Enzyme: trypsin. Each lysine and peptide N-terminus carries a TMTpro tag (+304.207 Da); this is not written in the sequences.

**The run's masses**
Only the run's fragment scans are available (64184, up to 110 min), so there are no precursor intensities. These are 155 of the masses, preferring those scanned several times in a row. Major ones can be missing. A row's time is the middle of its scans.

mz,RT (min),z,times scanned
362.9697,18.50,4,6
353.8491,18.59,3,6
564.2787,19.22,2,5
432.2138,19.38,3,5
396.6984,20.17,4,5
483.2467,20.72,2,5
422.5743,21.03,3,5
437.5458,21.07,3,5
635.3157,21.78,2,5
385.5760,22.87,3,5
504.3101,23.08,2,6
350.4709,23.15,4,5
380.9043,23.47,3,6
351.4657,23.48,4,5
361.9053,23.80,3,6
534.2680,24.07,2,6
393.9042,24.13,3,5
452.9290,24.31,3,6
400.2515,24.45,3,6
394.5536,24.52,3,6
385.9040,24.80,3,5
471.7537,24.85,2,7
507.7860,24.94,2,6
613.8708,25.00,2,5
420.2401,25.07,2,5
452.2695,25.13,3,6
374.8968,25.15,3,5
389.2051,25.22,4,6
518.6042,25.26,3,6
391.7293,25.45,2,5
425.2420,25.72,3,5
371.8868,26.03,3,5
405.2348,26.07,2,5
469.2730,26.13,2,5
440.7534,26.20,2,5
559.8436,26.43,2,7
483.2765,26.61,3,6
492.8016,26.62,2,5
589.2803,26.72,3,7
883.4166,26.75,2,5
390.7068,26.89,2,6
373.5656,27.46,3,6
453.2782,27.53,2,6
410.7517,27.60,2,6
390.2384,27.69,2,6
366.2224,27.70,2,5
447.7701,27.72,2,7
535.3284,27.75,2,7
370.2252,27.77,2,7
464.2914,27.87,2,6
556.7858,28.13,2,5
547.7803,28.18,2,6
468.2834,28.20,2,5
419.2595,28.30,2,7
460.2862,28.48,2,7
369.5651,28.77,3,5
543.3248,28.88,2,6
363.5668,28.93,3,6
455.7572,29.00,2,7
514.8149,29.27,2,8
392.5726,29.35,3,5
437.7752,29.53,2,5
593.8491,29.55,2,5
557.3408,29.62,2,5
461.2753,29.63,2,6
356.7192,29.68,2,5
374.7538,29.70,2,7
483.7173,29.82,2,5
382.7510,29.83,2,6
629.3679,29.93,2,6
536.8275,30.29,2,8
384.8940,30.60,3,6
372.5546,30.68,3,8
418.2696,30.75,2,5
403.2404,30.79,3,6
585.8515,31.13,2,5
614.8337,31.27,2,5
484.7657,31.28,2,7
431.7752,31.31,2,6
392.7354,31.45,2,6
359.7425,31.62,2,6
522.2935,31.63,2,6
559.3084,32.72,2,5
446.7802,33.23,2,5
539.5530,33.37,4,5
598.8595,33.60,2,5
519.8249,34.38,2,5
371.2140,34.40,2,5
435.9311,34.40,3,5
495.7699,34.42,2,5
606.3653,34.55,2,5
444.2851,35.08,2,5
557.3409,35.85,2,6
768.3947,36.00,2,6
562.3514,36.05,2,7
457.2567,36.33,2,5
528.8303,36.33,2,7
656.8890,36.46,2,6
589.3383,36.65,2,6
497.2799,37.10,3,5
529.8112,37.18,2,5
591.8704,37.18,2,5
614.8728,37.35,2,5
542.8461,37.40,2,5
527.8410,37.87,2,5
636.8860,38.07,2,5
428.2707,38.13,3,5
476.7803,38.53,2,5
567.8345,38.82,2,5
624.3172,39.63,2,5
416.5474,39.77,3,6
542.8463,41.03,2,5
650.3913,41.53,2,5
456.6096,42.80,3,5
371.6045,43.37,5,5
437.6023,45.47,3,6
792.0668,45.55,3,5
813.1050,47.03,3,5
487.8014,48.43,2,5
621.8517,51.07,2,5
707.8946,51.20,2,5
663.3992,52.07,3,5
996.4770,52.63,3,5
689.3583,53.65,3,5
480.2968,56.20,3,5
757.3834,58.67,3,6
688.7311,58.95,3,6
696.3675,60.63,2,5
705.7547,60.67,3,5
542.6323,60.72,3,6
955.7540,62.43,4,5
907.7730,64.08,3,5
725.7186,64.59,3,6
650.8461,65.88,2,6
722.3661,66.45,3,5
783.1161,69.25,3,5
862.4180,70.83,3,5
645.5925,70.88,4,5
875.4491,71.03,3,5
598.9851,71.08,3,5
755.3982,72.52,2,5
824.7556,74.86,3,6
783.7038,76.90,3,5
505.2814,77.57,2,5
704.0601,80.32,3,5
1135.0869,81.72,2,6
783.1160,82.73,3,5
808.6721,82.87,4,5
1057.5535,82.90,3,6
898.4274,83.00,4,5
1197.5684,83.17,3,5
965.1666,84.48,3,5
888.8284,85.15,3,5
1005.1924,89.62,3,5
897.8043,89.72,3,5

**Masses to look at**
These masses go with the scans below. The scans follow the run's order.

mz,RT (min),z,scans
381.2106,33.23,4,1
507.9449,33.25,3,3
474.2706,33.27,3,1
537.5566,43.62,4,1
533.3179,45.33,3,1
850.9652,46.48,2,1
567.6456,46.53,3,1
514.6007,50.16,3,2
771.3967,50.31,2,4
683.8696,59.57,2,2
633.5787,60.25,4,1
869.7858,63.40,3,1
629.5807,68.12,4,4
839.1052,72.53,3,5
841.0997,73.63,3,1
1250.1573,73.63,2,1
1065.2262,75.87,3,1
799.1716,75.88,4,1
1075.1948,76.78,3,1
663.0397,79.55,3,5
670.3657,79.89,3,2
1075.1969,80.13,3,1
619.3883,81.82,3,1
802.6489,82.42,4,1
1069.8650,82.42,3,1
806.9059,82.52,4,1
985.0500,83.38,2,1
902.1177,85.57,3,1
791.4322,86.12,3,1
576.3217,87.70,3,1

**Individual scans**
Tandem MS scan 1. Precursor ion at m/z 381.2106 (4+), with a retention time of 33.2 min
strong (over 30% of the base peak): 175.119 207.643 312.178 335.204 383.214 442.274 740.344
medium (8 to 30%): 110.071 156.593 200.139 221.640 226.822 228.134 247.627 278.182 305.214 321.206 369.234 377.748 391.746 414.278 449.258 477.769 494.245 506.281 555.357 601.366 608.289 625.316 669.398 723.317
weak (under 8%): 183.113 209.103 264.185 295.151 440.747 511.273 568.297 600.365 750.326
Proposed sequence: HLNIDGGQAHR (0.99)
Labelled peaks: y(1)+ +R 175.119, y(2)+ +H 312.178, y(2)++ 156.593, y(3)+ +A 383.214, y(4)+ +Q 511.273, y(5)+ +G 568.297, y(6)+ +G 625.316, y(7)+ +D 740.344, b(1)+ +H 442.274, b(1)++ 221.640, b(2)+ +L 555.357, b(2)++ 278.182, b(3)+ +N 669.398, b(3)++ 335.204, b(4)++ +I 391.746, b(5)++ +D 449.258, b(6)++ +G 477.769, b(7)++ +G 506.281, y(2)-NH3+ 295.151, y(4)-NH3+ 494.245, y(4)-NH3++ 247.627, y(6)-NH3+ 608.289, y(7)-NH3+ 723.317, b(5)-NH3++ 440.747, a(1)+ 414.278, internal LN-CO 200.139, internal AH 209.103, internal LN 228.134, imm. H 110.071, whole tag 305.214

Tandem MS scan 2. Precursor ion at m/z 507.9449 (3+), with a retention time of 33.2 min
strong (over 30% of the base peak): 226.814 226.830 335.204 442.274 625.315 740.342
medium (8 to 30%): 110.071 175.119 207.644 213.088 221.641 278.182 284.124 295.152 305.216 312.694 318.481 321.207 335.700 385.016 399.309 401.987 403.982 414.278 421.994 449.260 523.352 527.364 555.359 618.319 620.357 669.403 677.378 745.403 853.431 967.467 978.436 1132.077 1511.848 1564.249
Same neutral mass as scan 1, in a different charge state and at about the same time. Recurring here: scan 1's b(2)+, b(2)++, b(3)+, b(3)++, b(5)++, y(1)+, y(6)+ and y(7)+.
Proposed sequence: HLNIDGGQAHR (0.99)
Labelled peaks: y(1)+ +R 175.119, y(6)+ 625.315, y(7)+ +D 740.342, y(8)+ +I 853.431, y(9)+ +N 967.467, b(1)+ +H 442.274, b(1)++ 221.641, b(2)+ +L 555.359, b(2)++ 278.182, b(3)+ +N 669.403, b(3)++ 335.204, b(5)++ +ID 449.260, y(2)-NH3+ 295.152, a(1)+ 414.278, a(2)+ 527.364, imm. H 110.071, whole tag 305.216

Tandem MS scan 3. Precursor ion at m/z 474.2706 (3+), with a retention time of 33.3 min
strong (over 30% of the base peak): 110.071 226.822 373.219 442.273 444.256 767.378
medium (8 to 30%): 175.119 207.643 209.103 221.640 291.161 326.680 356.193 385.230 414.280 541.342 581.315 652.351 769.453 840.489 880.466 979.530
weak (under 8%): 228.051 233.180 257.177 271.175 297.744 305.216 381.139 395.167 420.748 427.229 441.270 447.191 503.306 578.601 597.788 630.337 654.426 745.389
Proposed sequence: HVLDAHAPTR (0.99)
Labelled peaks: y(1)+ +R 175.119, y(3)+ +PT 373.219, y(4)+ +A 444.256, y(5)+ +H 581.315, y(5)++ 291.161, y(6)+ +A 652.351, y(6)++ 326.680, y(7)+ +D 767.378, y(8)+ +L 880.466, y(9)+ +V 979.530, b(1)+ +H 442.273, b(1)++ 221.640, b(2)+ +V 541.342, b(2)++ 271.175, b(3)+ +L 654.426, b(4)+ +D 769.453, b(4)++ 385.230, b(5)+ +A 840.489, b(5)++ 420.748, y(3)-NH3+ 356.193, y(4)-NH3+ 427.229, a(1)+ 414.280, internal AH 209.103, internal DAHA 395.167, imm. H 110.071, whole tag 305.216

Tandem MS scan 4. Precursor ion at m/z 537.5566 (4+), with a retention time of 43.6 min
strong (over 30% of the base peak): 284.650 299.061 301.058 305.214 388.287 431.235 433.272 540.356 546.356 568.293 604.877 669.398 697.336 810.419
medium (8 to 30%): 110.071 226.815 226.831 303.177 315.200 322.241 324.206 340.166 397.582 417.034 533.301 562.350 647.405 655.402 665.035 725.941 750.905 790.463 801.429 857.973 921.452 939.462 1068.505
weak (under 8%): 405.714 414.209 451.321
Proposed sequence: QLTKEEIEHQQR (0.99)
Labelled peaks: y(2)+ +QR 303.177, y(3)+ +Q 431.235, y(4)+ +H 568.293, y(4)++ 284.650, y(5)+ +E 697.336, y(6)+ +I 810.419, y(6)++ 405.714, y(7)+ +E 939.462, y(8)+ +E 1068.505, y(9)++ +K 750.905, y(10)++ +T 801.429, y(11)++ +L 857.973, b(1)+ +Q 433.272, b(2)+ +L 546.356, b(3)+ +T 647.405, b(4)++ +K 540.356, b(5)++ +E 604.877, b(6)++ +E 669.398, b(7)++ +I 725.941, b(8)++ +E 790.463, y(3)-NH3+ 414.209, y(5)-H2O++ 340.166, y(7)-H2O+ 921.452, precursor-NH3++++ 533.301, internal KE 562.350, imm. H 110.071, whole tag 305.214

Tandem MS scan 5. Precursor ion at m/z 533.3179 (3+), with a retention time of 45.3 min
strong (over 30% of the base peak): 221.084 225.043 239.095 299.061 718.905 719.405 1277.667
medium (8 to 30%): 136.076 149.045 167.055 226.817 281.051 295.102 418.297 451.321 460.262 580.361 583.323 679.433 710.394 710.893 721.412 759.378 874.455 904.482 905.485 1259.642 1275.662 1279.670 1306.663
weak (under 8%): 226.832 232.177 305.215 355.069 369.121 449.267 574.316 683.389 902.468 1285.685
Proposed sequence: LTREDVEK (0.45); else ITREDVEK (0.45)
These differ only by I and L, which have the same mass.
Labelled peaks, assuming the first: y(1)+ +K 451.321, y(2)+ +E 580.361, y(3)+ +V 679.433, b(1)+ +L 418.297, b(5)++ 460.262, b(7)++ +VE 574.316, y(5)-H2O+ 905.485, whole tag 305.215

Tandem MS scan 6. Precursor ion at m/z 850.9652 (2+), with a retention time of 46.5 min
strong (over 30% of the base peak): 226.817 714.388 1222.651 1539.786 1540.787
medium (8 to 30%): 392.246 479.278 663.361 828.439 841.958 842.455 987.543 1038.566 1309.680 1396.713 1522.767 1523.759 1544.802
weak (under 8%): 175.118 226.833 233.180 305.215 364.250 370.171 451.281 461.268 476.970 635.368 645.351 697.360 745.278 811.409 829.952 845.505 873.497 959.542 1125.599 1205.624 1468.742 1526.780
Proposed sequence: SSPSPLNPGTNVAR (0.99)
Labelled peaks: y(1)+ +R 175.118, y(7)+ 714.388, y(10)+ +PLN 1038.566, y(11)+ +S 1125.599, y(12)+ +P 1222.651, y(13)+ +S 1309.680, b(1)+ +S 392.246, b(2)+ +S 479.278, b(4)+ +PS 663.361, b(6)+ +PL 873.497, b(7)+ +N 987.543, y(7)-NH3+ 697.360, y(8)-NH3+ 811.409, y(12)-NH3+ 1205.624, b(2)-H2O+ 461.268, b(4)-H2O+ 645.351, a(1)+ 364.250, a(2)+ 451.281, a(4)+ 635.368, a(6)+ 845.505, a(7)+ 959.542, precursor-H2O++ 841.958, precursor-NH3++ 842.455, internal NPGT 370.171, whole tag 305.215

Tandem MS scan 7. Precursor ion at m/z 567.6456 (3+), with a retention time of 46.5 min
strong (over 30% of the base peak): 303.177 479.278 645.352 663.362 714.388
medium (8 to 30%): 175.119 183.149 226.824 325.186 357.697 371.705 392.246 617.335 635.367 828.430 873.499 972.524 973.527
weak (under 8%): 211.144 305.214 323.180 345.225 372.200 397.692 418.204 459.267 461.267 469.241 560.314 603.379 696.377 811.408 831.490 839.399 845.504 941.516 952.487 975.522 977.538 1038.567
Same neutral mass as scan 6, at another charge and at about the same time. The peaks in common include that scan's b(1)+, b(2)+, b(4)+, b(6)+, y(1)+, y(7)+ and y(10)+.
Proposed sequence: SSPSPLNPGTNVAR (0.99)
Labelled peaks: y(1)+ +R 175.119, y(3)+ +VA 345.225, y(4)+ +N 459.267, y(5)+ +T 560.314, y(6)+ +G 617.335, y(7)+ +P 714.388, y(7)++ 357.697, y(8)+ +N 828.430, y(9)+ +L 941.516, y(10)+ +P 1038.567, b(1)+ +S 392.246, b(2)+ +S 479.278, b(4)+ +PS 663.362, b(6)+ +PL 873.499, y(7)-H2O+ 696.377, y(8)-NH3+ 811.408, b(2)-H2O+ 461.267, b(4)-H2O+ 645.352, a(4)+ 635.367, a(6)+ 845.504, internal PL-CO 183.149, internal PL 211.144, internal PLN 325.186, internal PGTNV 469.241, whole tag 305.214

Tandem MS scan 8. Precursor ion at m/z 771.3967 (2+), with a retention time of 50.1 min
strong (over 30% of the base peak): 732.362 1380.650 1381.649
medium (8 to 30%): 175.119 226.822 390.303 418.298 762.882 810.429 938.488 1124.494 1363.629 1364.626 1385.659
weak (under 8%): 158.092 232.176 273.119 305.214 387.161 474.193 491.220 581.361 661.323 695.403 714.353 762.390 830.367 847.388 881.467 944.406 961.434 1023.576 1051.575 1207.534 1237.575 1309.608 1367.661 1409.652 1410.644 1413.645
Proposed sequence: LYNDAGISNDR (0.99)
Labelled peaks: y(1)+ +R 175.119, y(4)+ +SND 491.220, y(6)+ +GI 661.323, y(7)+ +A 732.362, y(8)+ +D 847.388, y(9)+ +N 961.434, y(10)+ +Y 1124.494, b(1)+ +L 418.298, b(2)+ +Y 581.361, b(3)+ +N 695.403, b(4)+ +D 810.429, b(5)+ +A 881.467, b(6)+ +G 938.488, b(7)+ +I 1051.575, b(10)+ +SND 1367.661, y(1)-NH3+ 158.092, y(2)-NH3+ 273.119, y(3)-NH3+ 387.161, y(4)-NH3+ 474.193, y(7)-H2O+ 714.353, y(8)-NH3+ 830.367, y(9)-NH3+ 944.406, a(1)+ 390.303, a(7)+ 1023.576, precursor-H2O++ 762.390, precursor-NH3++ 762.882, whole tag 305.214

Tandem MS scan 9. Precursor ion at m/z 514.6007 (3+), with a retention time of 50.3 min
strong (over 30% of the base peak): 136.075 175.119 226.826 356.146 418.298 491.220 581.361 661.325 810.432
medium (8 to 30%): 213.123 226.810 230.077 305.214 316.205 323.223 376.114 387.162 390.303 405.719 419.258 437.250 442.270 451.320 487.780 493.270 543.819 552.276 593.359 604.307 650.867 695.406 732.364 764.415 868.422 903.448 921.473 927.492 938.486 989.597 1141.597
Same neutral mass as scan 8, in a different charge state and at about the same time. The peaks in common include scan 8's b(2)+, b(3)+, b(4)+, b(6)+, y(1)+, y(4)+, y(6)+ and y(7)+.
Proposed sequence: LYNDAGISNDR (0.99)
Labelled peaks: y(1)+ +R 175.119, y(4)+ +SND 491.220, y(5)+ +I 604.307, y(6)+ +G 661.325, y(7)+ +A 732.364, b(1)+ +L 418.298, b(2)+ +Y 581.361, b(3)+ +N 695.406, b(4)+ +D 810.432, b(6)+ +AG 938.486, y(3)-NH3+ 387.162, a(1)+ 390.303, internal ND 230.077, imm. Y 136.075, whole tag 305.214

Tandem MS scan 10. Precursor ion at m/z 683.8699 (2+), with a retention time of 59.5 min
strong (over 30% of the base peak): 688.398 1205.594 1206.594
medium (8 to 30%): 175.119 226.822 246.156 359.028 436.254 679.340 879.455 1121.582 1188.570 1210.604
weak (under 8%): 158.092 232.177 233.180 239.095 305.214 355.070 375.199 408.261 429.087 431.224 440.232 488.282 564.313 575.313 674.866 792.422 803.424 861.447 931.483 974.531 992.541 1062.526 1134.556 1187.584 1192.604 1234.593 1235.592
Proposed sequence: MQDLSLEAR (0.99)
Labelled peaks: y(1)+ +R 175.119, y(2)+ +A 246.156, y(3)+ +E 375.199, y(4)+ +L 488.282, y(5)+ +S 575.313, y(6)+ +L 688.398, y(7)+ +D 803.424, y(8)+ +Q 931.483, b(1)+ +M 436.254, b(2)+ +Q 564.313, b(3)+ +D 679.340, b(4)+ +L 792.422, b(5)+ +S 879.455, b(6)+ +L 992.541, b(7)+ +E 1121.582, y(1)-NH3+ 158.092, b(5)-H2O+ 861.447, b(6)-H2O+ 974.531, a(1)+ 408.261, precursor-H2O++ 674.866, whole tag 305.214

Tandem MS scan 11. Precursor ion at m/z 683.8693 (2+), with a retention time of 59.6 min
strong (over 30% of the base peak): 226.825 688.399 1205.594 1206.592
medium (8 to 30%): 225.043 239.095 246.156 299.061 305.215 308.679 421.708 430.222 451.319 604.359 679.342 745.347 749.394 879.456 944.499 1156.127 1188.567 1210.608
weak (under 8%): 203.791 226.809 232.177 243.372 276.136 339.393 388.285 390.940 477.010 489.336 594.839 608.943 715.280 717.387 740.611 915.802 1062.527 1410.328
The same precursor as scan 10 and at about the same time. Recurring here: scan 10's b(3)+, b(5)+, y(2)+ and y(6)+.
Proposed sequence: MQDLSLEAR (0.90)
Labelled peaks: y(2)+ +AR 246.156, y(6)+ 688.399, b(3)+ +MQD 679.342, b(5)+ +LS 879.456, whole tag 305.215

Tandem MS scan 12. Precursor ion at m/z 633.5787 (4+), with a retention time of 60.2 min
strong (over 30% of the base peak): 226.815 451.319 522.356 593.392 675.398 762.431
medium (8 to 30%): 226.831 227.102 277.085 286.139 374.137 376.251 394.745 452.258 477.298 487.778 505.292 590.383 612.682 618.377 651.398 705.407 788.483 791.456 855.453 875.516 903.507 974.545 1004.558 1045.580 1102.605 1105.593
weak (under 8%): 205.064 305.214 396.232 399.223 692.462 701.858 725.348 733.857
Proposed sequence: ATIDGLENM[+15.9949]NSPEM[+15.9949]VAAK (0.99)
Labelled peaks: y(1)+ +K 451.319, y(2)+ +A 522.356, y(3)+ +A 593.392, y(4)+ +V 692.462, b(1)+ +A 376.251, b(2)+ +T 477.298, b(3)+ +I 590.383, b(4)+ +D 705.407, b(5)+ +G 762.431, b(6)+ +L 875.516, b(7)+ +E 1004.558, internal PE 227.102, internal EM[+15.9949] 277.085, internal IDG 286.139, internal PEM[+15.9949] 374.137, internal IDGL 399.223, whole tag 305.214
Likely interfering peptide: AELGLDAAGM[+15.9949]EAK [z=3] - b(2)+ 505.292, b(3)+ 618.377, y(3)+ 651.398, b(4)+ 675.398, b(5)+ 788.483, y(5)+ 855.453, b(6)+ 903.507, b(7)+ 974.545, b(8)+ 1045.580, b(9)+ 1102.605

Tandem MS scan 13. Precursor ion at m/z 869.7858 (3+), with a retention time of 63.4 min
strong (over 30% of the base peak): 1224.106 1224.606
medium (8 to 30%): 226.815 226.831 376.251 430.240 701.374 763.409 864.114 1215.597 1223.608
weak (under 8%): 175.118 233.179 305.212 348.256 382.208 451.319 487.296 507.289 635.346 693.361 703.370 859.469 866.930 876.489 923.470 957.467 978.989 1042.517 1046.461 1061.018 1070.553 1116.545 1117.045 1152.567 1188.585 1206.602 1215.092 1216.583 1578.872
Proposed sequence: AMQQLSQDNSIIDRSELAQR (0.99)
Labelled peaks: y(1)+ +R 175.118, y(4)+ +LAQ 487.296, y(6)+ +SE 703.370, y(7)+ +R 859.469, y(7)++ 430.240, y(12)++ 701.374, y(19)++ 1116.545, b(1)+ +A 376.251, b(2)+ +M 507.289, b(3)+ +Q 635.346, b(4)+ +Q 763.409, b(5)+ +L 876.489, b(8)+ +SQD 1206.602, b(16)++ 1061.018, y(8)-NH3+ 957.467, y(9)-NH3+ 1070.553, y(18)-NH3++ 1042.517, b(8)-H2O+ 1188.585, a(1)+ 348.256, precursor-NH3+++ 864.114, whole tag 305.212, y(19)++ iso1 1117.045

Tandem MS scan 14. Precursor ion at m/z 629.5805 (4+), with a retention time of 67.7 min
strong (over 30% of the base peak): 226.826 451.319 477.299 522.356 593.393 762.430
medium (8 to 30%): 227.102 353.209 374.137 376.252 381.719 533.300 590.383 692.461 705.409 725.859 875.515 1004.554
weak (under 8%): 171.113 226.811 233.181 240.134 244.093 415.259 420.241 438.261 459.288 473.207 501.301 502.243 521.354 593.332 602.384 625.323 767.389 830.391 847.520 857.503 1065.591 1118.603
Relative to scan 12, this peptide measures about 15.99 Da lighter. Shared peaks include that scan's b(4)+, b(5)+, b(6)+, b(7)+, y(1)+, y(2)+, y(3)+ and y(4)+.
Proposed sequence: ATIDGLENMNSPEM[+15.9949]VAAK (0.99)
Labelled peaks: y(1)+ +K 451.319, y(2)+ +A 522.356, y(3)+ +A 593.393, y(4)+ +V 692.461, y(7)+ +PEM[+15.9949] 1065.591, y(7)++ 533.300, b(1)+ +A 376.252, b(2)+ +T 477.299, b(3)+ +I 590.383, b(4)+ +D 705.409, b(5)+ +G 762.430, b(6)+ +L 875.515, b(7)+ +E 1004.554, b(8)+ +N 1118.603, y(7)-CH4SO++ 501.301, b(2)-H2O+ 459.288, b(6)-H2O+ 857.503, a(6)+ 847.520, precursor-NH3++++ 625.323, internal GL 171.113, internal PE 227.102, internal EN 244.093, internal PEM[+15.9949] 374.137, internal PEM[+15.9949]V 473.207

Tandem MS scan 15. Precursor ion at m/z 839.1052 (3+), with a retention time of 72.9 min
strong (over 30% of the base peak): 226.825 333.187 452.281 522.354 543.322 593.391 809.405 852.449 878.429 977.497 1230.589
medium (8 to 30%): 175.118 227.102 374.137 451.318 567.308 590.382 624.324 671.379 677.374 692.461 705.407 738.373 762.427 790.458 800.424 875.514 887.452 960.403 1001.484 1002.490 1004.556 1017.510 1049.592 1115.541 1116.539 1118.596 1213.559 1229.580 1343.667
The same neutral mass as scan 14, at another charge, but 5 min later. A modification may sit on another residue here, which would move the fragments between the two sites. Shared peaks include scan 14's b(5)+, b(6)+, b(7)+, b(8)+, y(1)+, y(2)+, y(3)+ and y(4)+.
Proposed sequence: ATIDGLENM[+15.9949]NSPEMVAAK (0.95)
Labelled peaks: y(1)+ +K 451.318, y(2)+ +A 522.354, y(3)+ +A 593.391, y(4)+ +V 692.461, y(7)+ +PEM 1049.592, b(3)+ +ATI 590.382, b(4)+ +D 705.407, b(5)+ +G 762.427, b(6)+ +L 875.514, b(7)+ +E 1004.556, b(8)+ +N 1118.596

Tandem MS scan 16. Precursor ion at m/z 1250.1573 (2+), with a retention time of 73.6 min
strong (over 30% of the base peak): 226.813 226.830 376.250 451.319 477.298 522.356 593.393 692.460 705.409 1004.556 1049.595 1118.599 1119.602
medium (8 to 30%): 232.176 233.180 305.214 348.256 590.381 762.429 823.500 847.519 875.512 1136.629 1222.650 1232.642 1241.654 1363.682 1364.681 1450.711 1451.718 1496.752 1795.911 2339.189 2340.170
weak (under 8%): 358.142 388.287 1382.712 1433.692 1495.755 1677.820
Compared with scan 14, the neutral mass is about 15.99 Da lighter. Recurring here: scan 14's b(5)+, b(6)+, b(7)+, b(8)+, y(1)+, y(2)+, y(3)+ and y(4)+. Shifted by that mass: scan 14's y(7)+ to 1049.595.
Proposed sequence: ATIDGLENMNSPEMVAAK (0.99)
Labelled peaks: y(1)+ +K 451.319, y(2)+ +A 522.356, y(3)+ +A 593.393, y(4)+ +V 692.460, y(5)+ +M 823.500, y(7)+ +PE 1049.595, y(8)+ +S 1136.629, y(11)+ +NMN 1495.755, b(1)+ +A 376.250, b(2)+ +T 477.298, b(3)+ +I 590.381, b(4)+ +D 705.409, b(5)+ +G 762.429, b(6)+ +L 875.512, b(7)+ +E 1004.556, b(8)+ +N 1118.599, b(10)+ +MN 1363.682, b(11)+ +S 1450.711, y(8)-NH3+ 1119.602, y(10)-NH3+ 1364.681, b(11)-NH3+ 1433.692, a(1)+ 348.256, a(6)+ 847.519, internal PEM 358.142, whole tag 305.214, b(11)+ iso1 1451.718, y(11)+ iso1 1496.752

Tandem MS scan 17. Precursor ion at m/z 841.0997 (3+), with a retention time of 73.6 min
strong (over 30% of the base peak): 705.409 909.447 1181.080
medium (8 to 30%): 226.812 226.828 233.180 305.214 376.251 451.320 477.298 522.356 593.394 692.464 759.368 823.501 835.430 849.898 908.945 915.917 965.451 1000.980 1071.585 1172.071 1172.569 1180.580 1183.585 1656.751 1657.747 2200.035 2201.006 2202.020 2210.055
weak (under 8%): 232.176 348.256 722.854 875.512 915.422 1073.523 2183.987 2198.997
Relative to scan 16, the neutral mass is about 21.98 Da heavier. Recurring here: scan 16's b(2)+, b(4)+, b(6)+, y(1)+, y(2)+, y(3)+, y(4)+ and y(5)+. Moved by the same mass: that scan's y(7)+ to 1071.585.
Proposed sequence: ATIDGLENMNSPEMVAAK with a sodium ion in place of a proton (+21.982 Da) (unlocalised) (0.90)
Labelled peaks: y(1)+ +K 451.320, y(2)+ +A 522.356, y(3)+ +A 593.394, y(4)+ +V 692.464, y(5)+ +M 823.501, y(7)+ +PE[+21.9819] 1071.585, y(11)++ 759.368, y(14)++ +GLE 908.945, y(17)++ +TID 1073.523, b(1)+ +A 376.251, b(2)+ +T 477.298, b(4)+ +ID 705.409, b(6)+ +GL 875.512, a(1)+ 348.256, precursor-NH3+++ 835.430, whole tag 305.214, y(14)++ iso1 909.447

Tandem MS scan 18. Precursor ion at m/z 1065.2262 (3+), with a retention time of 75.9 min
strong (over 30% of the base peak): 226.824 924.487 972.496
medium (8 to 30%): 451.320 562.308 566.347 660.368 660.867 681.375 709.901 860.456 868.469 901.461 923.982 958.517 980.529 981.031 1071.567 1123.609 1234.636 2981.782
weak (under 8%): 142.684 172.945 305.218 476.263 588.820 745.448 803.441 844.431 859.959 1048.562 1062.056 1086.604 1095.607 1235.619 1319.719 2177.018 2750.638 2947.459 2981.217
Proposed sequence: FRDIDATPVVEGNQLYVAGYDDK (0.99)
Labelled peaks: y(1)+ +K 451.320, y(2)+ +D 566.347, y(3)+ +D 681.375, y(4)+ +Y 844.431, y(5)+ +G 901.461, y(6)+ +A 972.496, y(7)+ +V 1071.567, y(8)+ +Y 1234.636, b(5)++ 476.263, b(7)+ +AT 1123.609, b(7)++ 562.308, b(9)+ +PV 1319.719, b(9)++ 660.368, b(10)++ +V 709.901, b(13)++ +EGN 859.959, b(14)++ +Q 923.982, b(15)++ +L 980.529, b(16)++ +Y 1062.056, a(7)+ 1095.607, b(9)++ iso1 660.867, b(13)++ iso1 860.456, b(14)++ iso1 924.487, b(15)++ iso1 981.031

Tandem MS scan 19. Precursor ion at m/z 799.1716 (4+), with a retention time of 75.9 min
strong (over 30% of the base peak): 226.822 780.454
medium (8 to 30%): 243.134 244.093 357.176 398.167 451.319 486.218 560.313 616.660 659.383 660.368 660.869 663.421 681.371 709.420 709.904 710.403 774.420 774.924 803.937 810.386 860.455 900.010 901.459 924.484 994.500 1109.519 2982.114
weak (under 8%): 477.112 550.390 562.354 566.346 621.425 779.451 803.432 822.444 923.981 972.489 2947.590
Same neutral mass as scan 18, in a different charge state and at about the same time. Recurring here: scan 18's b(9)++, b(10)++, b(14)++, y(1)+, y(2)+, y(3)+, y(5)+ and y(6)+.
Proposed sequence: FRDIDATPVVEGNQLYVAGYDDK (0.90)
Labelled peaks: y(1)+ +K 451.319, y(2)+ +D 566.346, y(3)+ +D 681.371, y(5)+ +GY 901.459, y(6)+ +A 972.489, b(9)++ 660.368, b(10)++ +V 709.904, b(11)++ +E 774.420, b(14)++ +GNQ 923.981, b(9)++ iso1 660.869, b(11)++ iso1 774.924

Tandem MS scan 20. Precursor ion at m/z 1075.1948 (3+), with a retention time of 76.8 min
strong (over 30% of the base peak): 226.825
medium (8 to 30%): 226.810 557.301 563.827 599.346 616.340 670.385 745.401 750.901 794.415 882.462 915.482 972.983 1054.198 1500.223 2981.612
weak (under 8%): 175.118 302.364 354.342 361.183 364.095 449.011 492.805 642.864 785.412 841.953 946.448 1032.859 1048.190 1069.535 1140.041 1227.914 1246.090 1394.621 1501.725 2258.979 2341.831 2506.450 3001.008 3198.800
Proposed sequence: KGSMNASTDSLEDAFDM[+15.9949]ELPVEGR (0.99)
Labelled peaks: y(1)+ +R 175.118, y(3)+ +EG 361.183, y(5)+ +PV 557.301, y(6)+ +L 670.385, y(12)+ 1394.621, b(5)++ 563.827, b(6)++ +A 599.346, b(7)++ +S 642.864, b(9)++ +TD 750.901, b(10)++ +S 794.415, b(12)++ +LE 915.482, b(13)++ +D 972.983, y(8)-CH4SO+ 882.462, b(10)-H2O++ 785.412, b(11)-H2O++ 841.953

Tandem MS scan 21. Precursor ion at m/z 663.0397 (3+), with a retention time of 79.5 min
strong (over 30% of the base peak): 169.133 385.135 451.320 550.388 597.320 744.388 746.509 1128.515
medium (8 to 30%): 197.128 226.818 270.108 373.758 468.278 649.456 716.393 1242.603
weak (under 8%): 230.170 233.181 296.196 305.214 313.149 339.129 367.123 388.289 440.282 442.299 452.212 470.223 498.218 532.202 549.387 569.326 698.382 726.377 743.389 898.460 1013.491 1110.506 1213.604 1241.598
Proposed sequence: YEFPGDDIPVVK (0.99)
Labelled peaks: y(1)+ +K 451.320, y(2)+ +V 550.388, y(3)+ +V 649.456, y(4)+ +P 746.509, y(4)++ 373.758, b(1)+ +Y 468.278, b(2)+ +E 597.320, b(3)+ +F 744.388, b(5)+ +PG 898.460, b(6)+ +D 1013.491, b(7)+ +D 1128.515, b(8)+ +I 1241.598, b(3)-H2O+ 726.377, b(7)-H2O+ 1110.506, a(1)+ 440.282, a(2)+ 569.326, a(3)+ 716.393, a(8)+ 1213.604, internal PV-CO 169.133, internal PV 197.128, internal PGD 270.108, internal PVV 296.196, internal PGDD 385.135, internal PGDDI 498.218, whole tag 305.214, b(8)+ iso1 1242.603

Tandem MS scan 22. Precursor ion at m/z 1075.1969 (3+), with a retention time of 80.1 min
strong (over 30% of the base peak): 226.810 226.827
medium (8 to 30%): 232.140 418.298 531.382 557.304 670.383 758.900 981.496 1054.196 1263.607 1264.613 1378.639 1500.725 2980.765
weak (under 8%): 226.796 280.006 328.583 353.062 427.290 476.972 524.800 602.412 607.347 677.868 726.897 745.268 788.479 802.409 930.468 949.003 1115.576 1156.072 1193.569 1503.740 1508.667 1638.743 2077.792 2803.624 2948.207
Proposed sequence: KGSM[+15.9949]NASTDSLEDAFDMELPVEGR (0.90)
Labelled peaks: y(2)+ +GR 232.140, y(5)+ +PVE 557.304, y(6)+ +L 670.383, y(8)+ +ME 930.468, y(11)+ +AFD 1263.607, y(12)+ +D 1378.639, b(6)++ 607.347, b(9)++ +STD 758.900, b(10)++ +S 802.409, y(11)+ iso1 1264.613

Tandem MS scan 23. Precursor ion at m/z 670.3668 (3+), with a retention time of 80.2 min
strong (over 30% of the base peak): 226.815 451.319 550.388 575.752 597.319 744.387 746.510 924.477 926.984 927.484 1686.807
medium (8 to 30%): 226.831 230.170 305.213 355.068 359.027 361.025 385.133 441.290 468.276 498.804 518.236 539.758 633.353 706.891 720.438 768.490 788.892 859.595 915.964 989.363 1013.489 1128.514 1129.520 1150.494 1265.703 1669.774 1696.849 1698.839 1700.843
Proposed sequence: not identified

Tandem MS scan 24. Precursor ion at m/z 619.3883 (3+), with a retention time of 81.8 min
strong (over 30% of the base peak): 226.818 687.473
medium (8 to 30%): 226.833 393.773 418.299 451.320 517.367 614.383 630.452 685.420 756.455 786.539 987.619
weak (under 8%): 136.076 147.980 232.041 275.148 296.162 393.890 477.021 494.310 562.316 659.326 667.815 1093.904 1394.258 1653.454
Proposed sequence: IVLGVSGGIAAYK (0.99)
Labelled peaks: y(1)+ +K 451.320, y(2)+ +Y 614.383, y(3)+ +A 685.420, y(4)+ +A 756.455, b(1)+ +I 418.299, b(2)+ +V 517.367, b(3)+ +L 630.452, b(4)+ +G 687.473, b(5)+ +V 786.539, b(8)+ +SGG 987.619, imm. Y 136.076

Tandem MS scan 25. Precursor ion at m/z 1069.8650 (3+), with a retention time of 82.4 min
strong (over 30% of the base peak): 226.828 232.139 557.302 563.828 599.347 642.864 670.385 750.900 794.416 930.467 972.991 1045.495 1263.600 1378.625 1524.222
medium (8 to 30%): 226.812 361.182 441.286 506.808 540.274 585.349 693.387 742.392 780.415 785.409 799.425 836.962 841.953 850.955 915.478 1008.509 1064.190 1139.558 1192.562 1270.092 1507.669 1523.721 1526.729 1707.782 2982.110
Compared with scan 20, this peptide measures about 15.99 Da lighter. Recurring here: that scan's b(7)++, b(9)++, b(10)++, b(12)++, b(13)++, y(3)+, y(5)+ and y(6)+. Moved by the same mass: scan 20's y(12)+ to 1378.625.
Proposed sequence: KGSMNASTDSLEDAFDMELPVEGR (0.99)
Labelled peaks: y(2)+ +GR 232.139, y(3)+ +E 361.182, y(5)+ +PV 557.302, y(6)+ +L 670.385, y(7)+ +E 799.425, y(8)+ +M 930.467, y(9)+ +D 1045.495, y(10)+ +F 1192.562, y(11)+ +A 1263.600, y(12)+ +D 1378.625, y(13)+ +E 1507.669, y(15)+ +SL 1707.782, b(3)++ +KGS 441.286, b(4)++ +M 506.808, b(5)++ +N 563.828, b(6)++ +A 599.347, b(7)++ +S 642.864, b(8)++ +T 693.387, b(9)++ +D 750.900, b(10)++ +S 794.416, b(11)++ +L 850.955, b(12)++ +E 915.478, b(13)++ +D 972.991, b(14)++ +A 1008.509, b(16)++ +FD 1139.558, y(5)-NH3+ 540.274, b(9)-NH3++ 742.392, b(10)-H2O++ 785.409, b(11)-H2O++ 841.953, precursor-NH3+++ 1064.190

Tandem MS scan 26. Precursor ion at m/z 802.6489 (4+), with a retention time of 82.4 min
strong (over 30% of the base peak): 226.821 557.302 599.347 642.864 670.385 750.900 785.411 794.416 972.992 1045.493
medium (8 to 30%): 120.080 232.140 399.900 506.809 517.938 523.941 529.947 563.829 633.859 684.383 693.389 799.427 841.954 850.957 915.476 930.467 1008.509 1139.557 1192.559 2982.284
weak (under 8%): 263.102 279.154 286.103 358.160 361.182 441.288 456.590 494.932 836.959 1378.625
The same neutral mass as scan 25, at another charge and at about the same time. The peaks in common include scan 25's y(3)+, y(5)+, y(6)+, y(7)+, y(8)+, y(9)+, y(10)+ and y(12)+.
Proposed sequence: KGSMNASTDSLEDAFDMELPVEGR (0.99)
Labelled peaks: y(2)+ +GR 232.140, y(3)+ +E 361.182, y(5)+ +PV 557.302, y(5)++ 279.154, y(6)+ +L 670.385, y(7)+ +E 799.427, y(8)+ +M 930.467, y(9)+ +D 1045.493, y(10)+ +F 1192.559, y(12)+ +DA 1378.625, b(3)++ +KGS 441.288, b(4)++ +M 506.809, b(5)++ +N 563.829, b(6)++ +A 599.347, b(7)++ +S 642.864, b(8)++ +T 693.389, b(9)++ +D 750.900, b(10)++ +S 794.416, b(11)++ +L 850.957, b(12)++ +E 915.476, b(13)++ +D 972.992, b(14)++ +A 1008.509, b(16)++ +FD 1139.557, b(7)-H2O++ 633.859, b(8)-H2O++ 684.383, b(10)-H2O++ 785.411, b(11)-H2O++ 841.954, internal FD 263.102, internal LED 358.160, imm. F 120.080

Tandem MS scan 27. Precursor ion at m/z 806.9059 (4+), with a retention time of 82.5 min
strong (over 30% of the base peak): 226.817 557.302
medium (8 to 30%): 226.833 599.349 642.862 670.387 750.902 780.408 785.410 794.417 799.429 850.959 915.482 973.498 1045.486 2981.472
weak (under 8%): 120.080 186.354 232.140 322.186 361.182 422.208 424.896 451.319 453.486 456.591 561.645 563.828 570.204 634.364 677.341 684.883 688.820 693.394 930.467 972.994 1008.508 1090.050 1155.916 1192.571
Proposed sequence: KGSMNASTDSLEDAFDM[+15.9949]ELPVEGR with an M+1 precursor (0.90)
Labelled peaks: y(2)+ +GR 232.140, y(3)+ +E 361.182, y(5)+ +PV 557.302, y(6)+ +L 670.387, y(7)+ +E 799.429, b(5)++ 563.828, b(6)++ +A 599.349, b(7)++ +S 642.862, b(8)++ +T 693.394, b(9)++ +D 750.902, b(10)++ +S 794.417, b(11)++ +L 850.959, b(12)++ +E 915.482, b(13)++ +D 972.994, b(14)++ +A 1008.508, b(10)-H2O++ 785.410, imm. F 120.080, b(13)++ iso1 973.498

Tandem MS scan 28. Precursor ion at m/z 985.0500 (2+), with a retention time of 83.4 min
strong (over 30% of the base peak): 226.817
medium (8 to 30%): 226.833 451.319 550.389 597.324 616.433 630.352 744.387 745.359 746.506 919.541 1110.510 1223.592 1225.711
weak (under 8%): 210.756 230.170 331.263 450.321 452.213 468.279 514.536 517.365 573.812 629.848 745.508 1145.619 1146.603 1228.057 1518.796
Proposed sequence: YEFPGD[-18.0106]DIPVVK (0.45); else YEFPGDD[-18.0106]IPVVK (0.45)
Too few site-determining ions to place the modification firmly.
Labelled peaks, assuming the first: y(1)+ +K 451.319, y(2)+ +V 550.389, y(4)+ +PV 746.506, y(9)+ 1225.711, b(1)+ +Y 468.279, b(2)+ +E 597.324, b(3)+ +F 744.387, b(7)+ 1110.510, b(8)+ +I 1223.592, b(11)+ +PVV 1518.796

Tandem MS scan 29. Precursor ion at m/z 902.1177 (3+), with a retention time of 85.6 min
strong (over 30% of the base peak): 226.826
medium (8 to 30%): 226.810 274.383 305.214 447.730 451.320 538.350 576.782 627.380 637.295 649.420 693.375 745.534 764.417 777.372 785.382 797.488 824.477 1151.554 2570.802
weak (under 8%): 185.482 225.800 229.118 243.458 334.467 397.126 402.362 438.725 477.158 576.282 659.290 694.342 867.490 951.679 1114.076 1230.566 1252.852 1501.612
Proposed sequence: MEESLQEMAQAAEQASQSK (0.90)
Labelled peaks: y(1)+ +K 451.320, y(2)+ +S 538.350, y(5)+ +ASQ 824.477, b(3)+ +MEE 694.342, b(7)+ 1151.554, whole tag 305.214

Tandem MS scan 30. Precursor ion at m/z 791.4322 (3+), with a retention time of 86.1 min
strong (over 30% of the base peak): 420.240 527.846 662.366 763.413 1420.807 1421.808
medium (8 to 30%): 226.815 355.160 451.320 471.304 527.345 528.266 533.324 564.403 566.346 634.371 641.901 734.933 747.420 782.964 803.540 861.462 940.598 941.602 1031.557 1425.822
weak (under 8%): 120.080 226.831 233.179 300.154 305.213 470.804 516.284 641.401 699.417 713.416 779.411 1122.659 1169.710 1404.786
Proposed sequence: EEAINLGLLSGEEFDK (0.90)
Labelled peaks: y(1)+ +K 451.320, y(2)+ +D 566.346, y(3)+ +F 713.416, b(4)+ 747.420, b(5)+ +N 861.462, imm. F 120.080, whole tag 305.213

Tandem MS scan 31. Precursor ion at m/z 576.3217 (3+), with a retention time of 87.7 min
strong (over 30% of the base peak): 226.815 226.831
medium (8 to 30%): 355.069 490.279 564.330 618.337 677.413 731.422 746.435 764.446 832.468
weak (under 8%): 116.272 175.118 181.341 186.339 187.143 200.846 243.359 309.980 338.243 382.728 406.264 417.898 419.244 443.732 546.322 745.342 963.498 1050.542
Proposed sequence: TGTLSMTIQAMLR (0.99)
Labelled peaks: y(1)+ +R 175.118, y(3)+ +ML 419.244, y(4)+ +A 490.279, y(5)+ +Q 618.337, y(6)+ +I 731.422, y(7)+ +T 832.468, y(9)+ +SM 1050.542, b(1)+ +T 406.264, b(3)+ +GT 564.330, b(4)+ +L 677.413, b(5)+ +S 764.446, b(3)-H2O+ 546.322, b(5)-H2O+ 746.435

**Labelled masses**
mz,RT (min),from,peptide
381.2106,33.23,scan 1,HLNIDGGQAHR
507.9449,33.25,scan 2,HLNIDGGQAHR
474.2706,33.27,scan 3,HVLDAHAPTR
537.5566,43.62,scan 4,QLTKEEIEHQQR
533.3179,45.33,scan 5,LTREDVEK (I or L uncertain)
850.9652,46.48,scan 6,SSPSPLNPGTNVAR
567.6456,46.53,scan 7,SSPSPLNPGTNVAR
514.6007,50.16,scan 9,LYNDAGISNDR
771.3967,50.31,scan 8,LYNDAGISNDR
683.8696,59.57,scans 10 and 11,MQDLSLEAR
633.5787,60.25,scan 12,ATIDGLENM[+15.9949]NSPEM[+15.9949]VAAK
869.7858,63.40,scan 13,AMQQLSQDNSIIDRSELAQR
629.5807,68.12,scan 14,ATIDGLENMNSPEM[+15.9949]VAAK
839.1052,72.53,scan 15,ATIDGLENM[+15.9949]NSPEMVAAK
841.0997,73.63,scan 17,"ATIDGLENMNSPEMVAAK and a sodium ion in place of a proton (+21.982 Da), position not fixed by the fragments"
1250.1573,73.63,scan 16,ATIDGLENMNSPEMVAAK
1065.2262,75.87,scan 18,FRDIDATPVVEGNQLYVAGYDDK
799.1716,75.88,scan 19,FRDIDATPVVEGNQLYVAGYDDK
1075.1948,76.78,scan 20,KGSMNASTDSLEDAFDM[+15.9949]ELPVEGR
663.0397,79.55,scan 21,YEFPGDDIPVVK
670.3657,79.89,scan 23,no label
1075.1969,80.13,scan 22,KGSM[+15.9949]NASTDSLEDAFDMELPVEGR
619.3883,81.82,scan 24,IVLGVSGGIAAYK
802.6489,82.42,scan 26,KGSMNASTDSLEDAFDMELPVEGR
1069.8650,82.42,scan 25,KGSMNASTDSLEDAFDMELPVEGR
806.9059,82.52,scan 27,KGSMNASTDSLEDAFDM[+15.9949]ELPVEGR with an M+1 precursor
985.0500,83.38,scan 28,YEFPGD[-18.0106]DIPVVK (site uncertain)
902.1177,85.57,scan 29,MEESLQEMAQAAEQASQSK
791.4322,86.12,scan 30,EEAINLGLLSGEEFDK
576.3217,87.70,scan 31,TGTLSMTIQAMLR